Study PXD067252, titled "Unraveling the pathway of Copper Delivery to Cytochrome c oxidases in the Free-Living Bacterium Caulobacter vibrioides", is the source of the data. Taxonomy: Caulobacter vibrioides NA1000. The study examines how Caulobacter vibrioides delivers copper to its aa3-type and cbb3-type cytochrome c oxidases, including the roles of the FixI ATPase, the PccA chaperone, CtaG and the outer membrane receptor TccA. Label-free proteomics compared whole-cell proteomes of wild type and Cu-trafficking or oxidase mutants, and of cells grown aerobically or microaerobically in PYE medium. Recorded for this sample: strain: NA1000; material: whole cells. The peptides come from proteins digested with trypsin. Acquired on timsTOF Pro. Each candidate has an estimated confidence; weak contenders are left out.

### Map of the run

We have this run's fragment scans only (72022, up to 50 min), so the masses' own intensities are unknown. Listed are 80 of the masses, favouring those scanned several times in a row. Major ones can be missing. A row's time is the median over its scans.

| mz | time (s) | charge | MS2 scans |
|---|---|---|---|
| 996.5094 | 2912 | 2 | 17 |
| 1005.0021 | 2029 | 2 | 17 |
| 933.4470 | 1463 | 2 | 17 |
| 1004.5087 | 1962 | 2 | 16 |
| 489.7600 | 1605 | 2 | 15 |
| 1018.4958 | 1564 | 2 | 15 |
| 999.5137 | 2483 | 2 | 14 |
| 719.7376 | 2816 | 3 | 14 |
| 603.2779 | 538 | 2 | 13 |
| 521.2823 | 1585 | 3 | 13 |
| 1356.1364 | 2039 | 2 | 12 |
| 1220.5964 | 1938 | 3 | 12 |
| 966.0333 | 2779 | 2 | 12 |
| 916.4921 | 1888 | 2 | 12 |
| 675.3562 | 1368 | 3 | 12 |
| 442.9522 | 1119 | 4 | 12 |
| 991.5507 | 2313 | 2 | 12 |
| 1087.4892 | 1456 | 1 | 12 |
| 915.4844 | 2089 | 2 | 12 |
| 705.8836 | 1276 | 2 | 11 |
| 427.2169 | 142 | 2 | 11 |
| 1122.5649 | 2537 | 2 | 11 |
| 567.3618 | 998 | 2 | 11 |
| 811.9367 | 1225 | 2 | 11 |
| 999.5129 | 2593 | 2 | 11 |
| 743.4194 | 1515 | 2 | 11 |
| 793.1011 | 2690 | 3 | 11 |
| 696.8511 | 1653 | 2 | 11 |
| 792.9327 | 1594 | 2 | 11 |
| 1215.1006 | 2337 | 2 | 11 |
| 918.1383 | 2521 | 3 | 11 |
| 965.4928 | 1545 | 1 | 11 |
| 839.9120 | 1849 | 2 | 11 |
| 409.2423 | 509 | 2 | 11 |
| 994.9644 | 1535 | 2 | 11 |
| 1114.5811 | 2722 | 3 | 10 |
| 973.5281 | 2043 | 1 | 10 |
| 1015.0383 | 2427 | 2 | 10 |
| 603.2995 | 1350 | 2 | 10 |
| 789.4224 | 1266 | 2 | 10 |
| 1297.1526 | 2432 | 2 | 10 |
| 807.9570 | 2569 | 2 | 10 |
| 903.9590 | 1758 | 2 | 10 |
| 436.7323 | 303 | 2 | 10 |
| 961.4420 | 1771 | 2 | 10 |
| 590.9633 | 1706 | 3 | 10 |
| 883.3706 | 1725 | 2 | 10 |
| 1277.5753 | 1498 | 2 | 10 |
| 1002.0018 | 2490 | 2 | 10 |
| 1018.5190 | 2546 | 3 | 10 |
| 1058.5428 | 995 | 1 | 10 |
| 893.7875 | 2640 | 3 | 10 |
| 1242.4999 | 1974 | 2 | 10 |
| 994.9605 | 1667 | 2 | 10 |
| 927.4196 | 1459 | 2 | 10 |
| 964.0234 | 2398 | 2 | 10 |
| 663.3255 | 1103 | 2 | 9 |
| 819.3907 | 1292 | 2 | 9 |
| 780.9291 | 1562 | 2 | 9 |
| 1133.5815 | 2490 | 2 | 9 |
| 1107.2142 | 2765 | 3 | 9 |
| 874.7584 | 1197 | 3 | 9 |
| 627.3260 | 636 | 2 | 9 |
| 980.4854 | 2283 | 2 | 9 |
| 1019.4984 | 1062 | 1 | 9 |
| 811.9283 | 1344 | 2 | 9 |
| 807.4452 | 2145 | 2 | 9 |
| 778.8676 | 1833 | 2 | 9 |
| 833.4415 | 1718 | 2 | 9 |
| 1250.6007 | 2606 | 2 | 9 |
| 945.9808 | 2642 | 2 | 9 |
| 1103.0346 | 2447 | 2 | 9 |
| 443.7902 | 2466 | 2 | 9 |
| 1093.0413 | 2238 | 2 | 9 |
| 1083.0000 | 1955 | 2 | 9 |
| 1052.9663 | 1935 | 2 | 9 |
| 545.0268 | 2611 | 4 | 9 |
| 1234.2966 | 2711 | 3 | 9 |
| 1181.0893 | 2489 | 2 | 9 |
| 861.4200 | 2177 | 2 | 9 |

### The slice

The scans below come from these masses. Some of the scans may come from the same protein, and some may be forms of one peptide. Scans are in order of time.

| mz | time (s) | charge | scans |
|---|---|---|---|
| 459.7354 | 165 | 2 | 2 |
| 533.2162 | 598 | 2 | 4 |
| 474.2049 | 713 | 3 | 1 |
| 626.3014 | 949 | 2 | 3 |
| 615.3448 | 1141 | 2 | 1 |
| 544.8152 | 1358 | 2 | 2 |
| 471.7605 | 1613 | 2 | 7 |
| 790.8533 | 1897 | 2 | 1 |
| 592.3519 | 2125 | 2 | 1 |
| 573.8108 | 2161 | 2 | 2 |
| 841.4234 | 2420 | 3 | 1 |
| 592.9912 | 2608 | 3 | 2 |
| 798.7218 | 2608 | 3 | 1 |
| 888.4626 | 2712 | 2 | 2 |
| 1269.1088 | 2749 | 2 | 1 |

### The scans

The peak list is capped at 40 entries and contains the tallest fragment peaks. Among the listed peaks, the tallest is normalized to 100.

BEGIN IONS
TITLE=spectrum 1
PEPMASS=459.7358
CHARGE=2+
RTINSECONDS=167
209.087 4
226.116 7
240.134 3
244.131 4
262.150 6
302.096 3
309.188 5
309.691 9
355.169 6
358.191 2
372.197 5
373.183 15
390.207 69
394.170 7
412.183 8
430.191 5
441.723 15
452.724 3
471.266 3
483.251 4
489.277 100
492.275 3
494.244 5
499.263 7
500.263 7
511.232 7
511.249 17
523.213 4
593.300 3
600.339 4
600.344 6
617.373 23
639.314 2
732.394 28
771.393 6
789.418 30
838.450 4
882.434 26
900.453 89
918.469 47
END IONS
Peak assignments: y2 +SR 262.150, y3 +Q 390.207, y4 +V 489.277, y5 +K 617.373, y5^2 309.188, y6 +D 732.394, y7 +G 789.418, b3 +EGD 302.096, b4 +K 430.191, y3-H2O 372.197, y3-NH3 373.183, y4-H2O 471.266, y5-NH3 600.344, y6-NH3^2 358.191, b4-H2O 412.183, b5-H2O 511.249, b6-H2O 639.314
First choice: EGDKVQSR
Certainty: near certain, 99%
Also possible: n/a
Source protein: Large ribosomal subunit assembly factor BipA (bipA, A0A0H3C6J8)

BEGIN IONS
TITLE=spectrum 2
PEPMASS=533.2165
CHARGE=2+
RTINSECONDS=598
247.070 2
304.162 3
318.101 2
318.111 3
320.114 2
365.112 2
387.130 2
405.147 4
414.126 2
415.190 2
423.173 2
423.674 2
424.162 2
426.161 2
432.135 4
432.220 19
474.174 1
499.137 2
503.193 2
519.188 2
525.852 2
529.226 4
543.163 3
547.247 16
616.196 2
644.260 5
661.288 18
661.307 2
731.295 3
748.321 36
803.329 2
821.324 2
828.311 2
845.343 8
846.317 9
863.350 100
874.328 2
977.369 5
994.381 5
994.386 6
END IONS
Peak assignments: y2 +ER 304.162, y3 +Q 432.220, y4 +D 547.247, y5 +N 661.288, y6 +S 748.321, y7 +D 863.350, y8 +M 994.386, b3 +AMD 318.111, b4 +S 405.147, b5 +N 519.188, y3-NH3 415.190, y5-NH3 644.260, y6-NH3 731.295, y7-H2O 845.343, y7-NH3 846.317, y7-H2O^2 423.173, y8-NH3 977.369, b4-H2O 387.130, b6-H2O 616.196, internal DSND 432.135, y7-H2O^2 M+1 423.674
First choice: AMDSNDQER
Certainty: near certain, 99%
Also possible: n/a
Source protein: Large ribosomal subunit assembly factor BipA (bipA, A0A0H3C6J8)

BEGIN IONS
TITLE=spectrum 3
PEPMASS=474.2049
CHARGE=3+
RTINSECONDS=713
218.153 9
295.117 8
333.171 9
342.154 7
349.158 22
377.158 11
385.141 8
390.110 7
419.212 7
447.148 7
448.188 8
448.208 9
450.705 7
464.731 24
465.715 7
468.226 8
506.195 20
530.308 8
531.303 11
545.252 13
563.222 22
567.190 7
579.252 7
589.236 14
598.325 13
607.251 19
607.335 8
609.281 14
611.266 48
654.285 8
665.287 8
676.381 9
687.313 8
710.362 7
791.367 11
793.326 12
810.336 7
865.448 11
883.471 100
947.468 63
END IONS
Peak assignments: y2 +AK 218.153, y3 +D 333.171, y4 +D 448.208, y5 +Y 611.266, b8 810.336, b4-H2O 377.158, b5-H2O 506.195, b6-H2O 607.251, b8-NH3 793.326
First choice: EGAHETGQYDDAK
Certainty: very likely, 90%
Also possible: n/a
Source protein: PhoH-like protein (CCNA_02727, A0A0H3C9V0)

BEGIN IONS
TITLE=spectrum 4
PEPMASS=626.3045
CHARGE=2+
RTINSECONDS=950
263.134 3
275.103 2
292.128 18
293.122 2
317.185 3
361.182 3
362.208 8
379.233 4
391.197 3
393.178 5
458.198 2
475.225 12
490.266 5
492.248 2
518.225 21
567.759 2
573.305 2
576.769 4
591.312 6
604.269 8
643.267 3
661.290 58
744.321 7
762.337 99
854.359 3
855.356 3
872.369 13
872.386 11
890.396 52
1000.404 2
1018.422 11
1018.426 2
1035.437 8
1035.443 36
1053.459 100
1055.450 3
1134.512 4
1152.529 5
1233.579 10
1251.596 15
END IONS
Peak assignments: y3 +GER 361.182, y4 +N 475.225, y5 +E 604.269, y6 +G 661.290, y7 +T 762.337, y8 +Q 890.396, y9 +Y 1053.459, y10 +V 1152.529, y10^2 576.769, b3 +VVY 362.208, b4 +Q 490.266, b5 +T 591.312, y4-NH3 458.198, y7-H2O 744.321, y8-H2O 872.386, y9-H2O 1035.443, y9-H2O^2 518.225, y10-H2O 1134.512, y10-H2O^2 567.759, b5-H2O 573.305, p 1251.596, internal YQ 292.128, internal VYQ 391.197, internal YQT 393.178, internal VYQT 492.248
First choice: VVYQTGENGER
Certainty: near certain, 99%
Also possible: n/a
Source protein: Large ribosomal subunit assembly factor BipA (bipA, A0A0H3C6J8)

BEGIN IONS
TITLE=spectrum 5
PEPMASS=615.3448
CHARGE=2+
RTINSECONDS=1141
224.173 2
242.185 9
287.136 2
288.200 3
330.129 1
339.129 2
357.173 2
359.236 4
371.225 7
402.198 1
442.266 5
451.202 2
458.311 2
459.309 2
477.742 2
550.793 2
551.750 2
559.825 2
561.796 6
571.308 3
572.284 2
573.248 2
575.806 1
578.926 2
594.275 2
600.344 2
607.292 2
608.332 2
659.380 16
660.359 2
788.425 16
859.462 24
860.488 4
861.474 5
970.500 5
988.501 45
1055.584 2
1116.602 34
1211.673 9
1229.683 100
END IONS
Peak assignments: y2 +IR 288.200, y3 +A 359.236, y4 +V 458.311, y6 +SN 659.380, y7 +E 788.425, y8 +A 859.462, y9 +E 988.501, y10 +K 1116.602, b2 +LK 242.185, b3 +E 371.225, b4 +A 442.266, b5 +E 571.308, b10 1055.584, y9-H2O 970.500, b2-H2O 224.173, p 1229.683, internal EAE 330.129
First choice: LKEAESNVAIR
Certainty: near certain, 99%
Also possible: n/a
Source protein: Large ribosomal subunit assembly factor BipA (bipA, A0A0H3C6J8)

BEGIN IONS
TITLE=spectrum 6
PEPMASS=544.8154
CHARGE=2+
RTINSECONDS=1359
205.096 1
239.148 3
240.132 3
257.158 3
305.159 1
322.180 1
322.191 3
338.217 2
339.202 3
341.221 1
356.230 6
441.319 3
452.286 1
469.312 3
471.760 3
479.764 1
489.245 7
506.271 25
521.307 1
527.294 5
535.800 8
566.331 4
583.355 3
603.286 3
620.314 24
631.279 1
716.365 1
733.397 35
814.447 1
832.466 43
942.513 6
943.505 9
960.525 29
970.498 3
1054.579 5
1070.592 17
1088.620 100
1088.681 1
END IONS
Peak assignments: y2 +FR 322.191, y4 +PS 506.271, y5 +N 620.314, y6 +L 733.397, y7 +V 832.466, y8 +Q 960.525, b2 +KQ 257.158, b3 +V 356.230, b4 +L 469.312, b5 +N 583.355, y2-NH3 305.159, y4-NH3 489.245, y5-NH3 603.286, y6-NH3 716.365, y8-H2O 942.513, y8-NH3 943.505, y8-H2O^2 471.760, b2-H2O 239.148, b2-NH3 240.132, b3-H2O 338.217, b3-NH3 339.202, b4-NH3 452.286, b5-NH3 566.331, a4 441.319, p 1088.620
First choice: KQVLNPSFR
Certainty: near certain, 99%
Also possible: n/a
Source protein: Large ribosomal subunit assembly factor BipA (bipA, A0A0H3C6J8)

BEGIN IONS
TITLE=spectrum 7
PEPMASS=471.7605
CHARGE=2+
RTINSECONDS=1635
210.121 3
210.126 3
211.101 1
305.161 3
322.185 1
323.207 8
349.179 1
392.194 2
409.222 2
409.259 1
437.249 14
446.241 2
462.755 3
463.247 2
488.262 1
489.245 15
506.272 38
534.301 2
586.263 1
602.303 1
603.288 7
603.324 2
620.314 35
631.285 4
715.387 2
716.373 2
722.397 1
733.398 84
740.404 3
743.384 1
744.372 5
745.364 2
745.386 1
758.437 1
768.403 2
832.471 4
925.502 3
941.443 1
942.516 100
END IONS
Peak assignments: nothing assigned
First choice: not identified

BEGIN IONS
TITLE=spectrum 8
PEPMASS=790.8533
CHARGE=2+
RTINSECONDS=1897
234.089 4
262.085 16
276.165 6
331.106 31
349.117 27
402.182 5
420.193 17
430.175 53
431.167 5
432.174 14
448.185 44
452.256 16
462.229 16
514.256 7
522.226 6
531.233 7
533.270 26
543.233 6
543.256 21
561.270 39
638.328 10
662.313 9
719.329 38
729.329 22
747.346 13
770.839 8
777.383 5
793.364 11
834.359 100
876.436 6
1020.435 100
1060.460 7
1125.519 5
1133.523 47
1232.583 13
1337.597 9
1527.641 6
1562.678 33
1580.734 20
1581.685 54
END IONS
Peak assignments: y2 +TR 276.165, y4 +GE 462.229, y5 +A 533.270, y6 +E 662.313, y7 +G 719.329, y8 +N(+0.98) 834.359, y9 +W 1020.435, y10 +L 1133.523, y11 +V 1232.583, b2 +C(+57.02)T 262.085, b3 +S 349.117, b4 +V 448.185, b5 +L 561.270, b6 +W 747.346, b3-H2O 331.106, b4-H2O 430.175, b5-H2O 543.256, b6-H2O 729.329, a2 234.089, a4 420.193
First choice: C(+57.02)TSVLWN(+0.98)GEAGETR
Certainty: near certain, 99%
Also possible: n/a
Source protein: Large ribosomal subunit assembly factor BipA (bipA, A0A0H3C6J8)

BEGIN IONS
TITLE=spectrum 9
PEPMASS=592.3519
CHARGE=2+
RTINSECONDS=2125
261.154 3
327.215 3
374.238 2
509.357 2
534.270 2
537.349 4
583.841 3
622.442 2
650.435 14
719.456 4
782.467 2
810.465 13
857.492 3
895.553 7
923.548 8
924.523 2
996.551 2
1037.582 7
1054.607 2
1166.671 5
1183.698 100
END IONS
Peak assignments: y2 +NK 261.154, y3 +I 374.238, y4 +C(+57.02) 534.270, y7 +PIL 857.492, b3 +GLR 327.215, b5 +PI 537.349, b6 +L 650.435, b7 +C(+57.02) 810.465, b8 +I 923.548, b9 +N 1037.582, a5 509.357, a6 622.442, a7 782.467, a8 895.553, p-NH3^2 583.841, p 1183.698
First choice: GLRPILC(+57.02)INK
Certainty: near certain, 99%
Also possible: n/a
Source protein: Large ribosomal subunit assembly factor BipA (bipA, A0A0H3C6J8)

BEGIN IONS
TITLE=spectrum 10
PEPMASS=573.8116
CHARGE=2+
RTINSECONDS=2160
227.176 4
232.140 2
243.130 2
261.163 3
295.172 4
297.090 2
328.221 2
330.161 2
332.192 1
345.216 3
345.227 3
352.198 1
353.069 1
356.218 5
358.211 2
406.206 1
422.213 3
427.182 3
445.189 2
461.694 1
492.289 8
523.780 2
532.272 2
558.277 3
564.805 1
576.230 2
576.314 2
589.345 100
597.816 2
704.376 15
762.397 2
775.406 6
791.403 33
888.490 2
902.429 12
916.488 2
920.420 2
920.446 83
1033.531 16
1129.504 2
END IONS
Peak assignments: y2 +GR 232.140, y3 +L 345.227, y4 +F 492.289, y5 +P 589.345, y5^2 295.172, y6 +D 704.376, y7 +S 791.403, y8 +E 920.446, y9 +I 1033.531, b2 +LI 227.176, b3 +E 356.218, b5 +SD 558.277, y8-H2O 902.429, a3 328.221, p-H2O^2 564.805, internal PFL 358.211
First choice: LIESDPFLGR
Certainty: near certain, 99%
Also possible: n/a
Source protein: Large ribosomal subunit assembly factor BipA (bipA, A0A0H3C6J8)

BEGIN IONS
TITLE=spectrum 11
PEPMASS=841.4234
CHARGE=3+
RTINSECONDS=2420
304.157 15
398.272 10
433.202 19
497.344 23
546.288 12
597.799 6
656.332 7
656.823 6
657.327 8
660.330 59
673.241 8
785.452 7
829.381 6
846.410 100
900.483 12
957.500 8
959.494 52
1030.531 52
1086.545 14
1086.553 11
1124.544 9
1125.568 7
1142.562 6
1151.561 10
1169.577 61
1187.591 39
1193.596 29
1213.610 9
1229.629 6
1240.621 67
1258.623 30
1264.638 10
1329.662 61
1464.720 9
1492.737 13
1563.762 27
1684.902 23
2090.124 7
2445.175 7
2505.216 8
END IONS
Peak assignments: y3 +EER 433.202, y4 +L 546.288, y5 +N 660.330, y6 +W 846.410, y7 +L 959.494, y8 +A 1030.531, y9 +Y 1193.596, y10 +A 1264.638, b4 398.272, b5 +V 497.344, b8 +SNS 785.452, b9 +D 900.483, b10 +G 957.500, b11 +E 1086.545, b12 +T 1187.591, b13 +A 1258.623, b14 +A 1329.662, b15 +Y 1492.737, b16 +A 1563.762, y6-NH3 829.381, b12-H2O 1169.577, b13-H2O 1240.621, b14-H2O^2 656.332, b14-NH3^2 656.823, b14-NH3^2 M+1 657.327
First choice: KGVLVSNSDGETAAYALWNLEER
Certainty: near certain, 99%
Also possible: n/a
Source protein: Large ribosomal subunit assembly factor BipA (bipA, A0A0H3C6J8)

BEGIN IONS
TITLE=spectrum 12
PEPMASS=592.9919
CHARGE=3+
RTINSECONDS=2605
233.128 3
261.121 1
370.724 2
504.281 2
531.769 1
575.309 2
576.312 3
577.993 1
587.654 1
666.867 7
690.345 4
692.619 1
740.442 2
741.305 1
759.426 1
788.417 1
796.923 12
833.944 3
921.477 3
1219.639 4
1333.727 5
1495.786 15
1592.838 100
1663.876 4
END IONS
Peak assignments: y4 504.281, y5 +A 575.309, y6 +D 690.345, y10 1219.639, y11^2 +L 666.867, y12 +Y 1495.786, y13 +P 1592.838, y13^2 796.923, y14 +A 1663.876, y13-NH3^2 788.417, internal PY-CO 233.128, internal PY 261.121, internal PYLRPL 740.442
First choice: LAPYLRPLYDALTDR
Certainty: near certain, 99%
Also possible: n/a
Source protein: PhoH-like protein (CCNA_02727, A0A0H3C9V0)

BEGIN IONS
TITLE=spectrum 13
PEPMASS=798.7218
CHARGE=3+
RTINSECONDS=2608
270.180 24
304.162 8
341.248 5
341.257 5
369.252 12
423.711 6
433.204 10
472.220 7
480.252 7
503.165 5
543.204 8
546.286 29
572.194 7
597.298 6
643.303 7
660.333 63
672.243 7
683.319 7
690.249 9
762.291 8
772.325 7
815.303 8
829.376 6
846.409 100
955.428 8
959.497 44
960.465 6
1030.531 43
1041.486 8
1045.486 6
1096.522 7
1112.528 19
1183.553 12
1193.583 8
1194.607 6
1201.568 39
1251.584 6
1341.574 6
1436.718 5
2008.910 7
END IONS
Against scan 11, this peptide measures about 128.10 Da lighter. The peaks in common include that scan's y3, y4, y5, y6, y7, y8 and y9. Shifted by that mass: scan 11's b14 to 1201.568 (b13 here).
Peak assignments: y2 +ER 304.162, y3 +E 433.204, y4 +L 546.286, y5 +N 660.333, y6 +W 846.409, y6^2 423.711, y7 +L 959.497, y7^2 480.252, y8 +A 1030.531, y9 +Y 1193.583, y9^2 597.298, y12 +TAA 1436.718, b3 +GVL 270.180, b4 +V 369.252, b13 1201.568, y5-NH3 643.303, y6-NH3 829.376, y18-NH3 2008.910, b11-H2O 1041.486, b12-H2O 1112.528, b13-H2O 1183.553, a4 341.257
First choice: GVLVSNSDGETAAYALWNLEER
Certainty: near certain, 99%
Also possible: n/a
Source protein: Large ribosomal subunit assembly factor BipA (bipA, A0A0H3C6J8)

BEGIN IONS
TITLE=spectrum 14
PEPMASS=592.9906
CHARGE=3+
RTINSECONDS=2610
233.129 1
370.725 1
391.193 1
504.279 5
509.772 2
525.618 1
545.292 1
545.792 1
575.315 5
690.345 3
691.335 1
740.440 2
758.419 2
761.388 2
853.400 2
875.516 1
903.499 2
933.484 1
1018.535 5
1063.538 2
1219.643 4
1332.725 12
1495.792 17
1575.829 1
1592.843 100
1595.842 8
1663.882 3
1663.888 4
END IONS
Same precursor as scan 12 and at about the same time. Shared peaks include scan 12's y4, y5, y6, y10, y12, y13 and y14.
Peak assignments: y3 +TDR 391.193, y4 +L 504.279, y5 +A 575.315, y6 +D 690.345, y7 +Y 853.400, y9 +PL 1063.538, y10 +R 1219.643, y11 +L 1332.725, y12 +Y 1495.792, y13 +P 1592.843, y14 +A 1663.882, y13-NH3 1575.829, internal PYLRPL 740.440
First choice: LAPYLRPLYDALTDR
Certainty: near certain, 99%
Also possible: n/a
Source protein: PhoH-like protein (CCNA_02727, A0A0H3C9V0)

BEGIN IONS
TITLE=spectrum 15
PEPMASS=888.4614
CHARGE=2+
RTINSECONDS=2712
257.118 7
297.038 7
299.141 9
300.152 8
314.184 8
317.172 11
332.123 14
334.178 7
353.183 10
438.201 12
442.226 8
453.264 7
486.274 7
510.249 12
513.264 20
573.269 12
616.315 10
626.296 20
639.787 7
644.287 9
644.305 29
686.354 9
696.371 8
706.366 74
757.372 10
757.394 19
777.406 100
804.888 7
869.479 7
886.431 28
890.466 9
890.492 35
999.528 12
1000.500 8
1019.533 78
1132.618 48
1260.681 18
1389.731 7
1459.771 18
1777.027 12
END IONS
Peak assignments: y4 510.249, y6 +PV 706.366, y7 +A 777.406, y8 +I 890.492, y9 +E 1019.533, y10 +I 1132.618, y12 +GA 1260.681, y13 +E 1389.731, b6 573.269, b7 +A 644.305, b8 +I 757.394, b9 +E 886.431, b10 +I 999.528, y13-H2O^2 686.354, b7-H2O 626.296, a7 616.315
First choice: ALMAEGAIEIAPVGFMR
Certainty: near certain, 99%
Also possible: n/a
Source protein: PhoH-like protein (CCNA_02727, A0A0H3C9V0)

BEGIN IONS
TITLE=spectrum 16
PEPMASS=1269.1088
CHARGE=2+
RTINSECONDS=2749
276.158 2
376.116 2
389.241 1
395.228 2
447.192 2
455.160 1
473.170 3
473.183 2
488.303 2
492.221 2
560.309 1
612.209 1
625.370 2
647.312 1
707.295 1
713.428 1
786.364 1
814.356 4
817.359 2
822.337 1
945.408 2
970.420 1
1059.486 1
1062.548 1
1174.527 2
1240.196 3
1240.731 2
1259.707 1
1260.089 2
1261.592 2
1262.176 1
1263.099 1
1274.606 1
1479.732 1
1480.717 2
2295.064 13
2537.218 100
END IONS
Peak assignments: y2 +EK 276.158, y3 +I 389.241, y4 +V 488.303, y13 1479.732, y20 2295.064, b7 814.356, b8 +M 945.408, p-H2O^2 1260.089, p 2537.218
First choice: LEPMEDVMIDVDDEFTGIVIEK
Certainty: very likely, 90%
Also possible: n/a
Source protein: Large ribosomal subunit assembly factor BipA (bipA, A0A0H3C6J8)

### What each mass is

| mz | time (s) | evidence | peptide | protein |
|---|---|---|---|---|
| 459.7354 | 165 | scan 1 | EGDKVQSR | bipA |
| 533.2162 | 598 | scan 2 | AMDSNDQER | bipA |
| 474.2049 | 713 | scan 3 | EGAHETGQYDDAK | PhoH-like protein (A0A0H3C9V0) |
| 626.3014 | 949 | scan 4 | VVYQTGENGER | bipA |
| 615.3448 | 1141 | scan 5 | LKEAESNVAIR | bipA |
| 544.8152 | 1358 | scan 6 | KQVLNPSFR | bipA |
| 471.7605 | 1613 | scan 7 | unknown | - |
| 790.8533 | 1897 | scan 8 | C(+57.02)TSVLWN(+0.98)GEAGETR | bipA |
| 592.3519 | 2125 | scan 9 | GLRPILC(+57.02)INK | bipA |
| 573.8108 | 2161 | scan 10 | LIESDPFLGR | bipA |
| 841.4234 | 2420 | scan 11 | KGVLVSNSDGETAAYALWNLEER | bipA |
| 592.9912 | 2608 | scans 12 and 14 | LAPYLRPLYDALTDR | PhoH-like protein (A0A0H3C9V0) |
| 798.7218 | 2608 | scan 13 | GVLVSNSDGETAAYALWNLEER | bipA |
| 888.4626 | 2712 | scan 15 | ALMAEGAIEIAPVGFMR | PhoH-like protein (A0A0H3C9V0) |
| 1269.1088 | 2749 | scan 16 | LEPMEDVMIDVDDEFTGIVIEK | bipA |

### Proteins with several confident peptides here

- Scans 1, 2, 4, 5, 6, 8, 9, 10, 11, 13 and 16: 11 peptides of Large ribosomal subunit assembly factor BipA (bipA, A0A0H3C6J8). These scans cover residues 40-48, 58-71, 122-131, 215-224, 328-335, 342-352, 393-425, 491-513 and 595-603 of its 610 residues.
- Scans 3, 12, 14 and 15: 3 peptides of PhoH-like protein (CCNA_02727, A0A0H3C9V0). These scans cover residues 16-28, 135-149 and 157-173 of its 262 residues.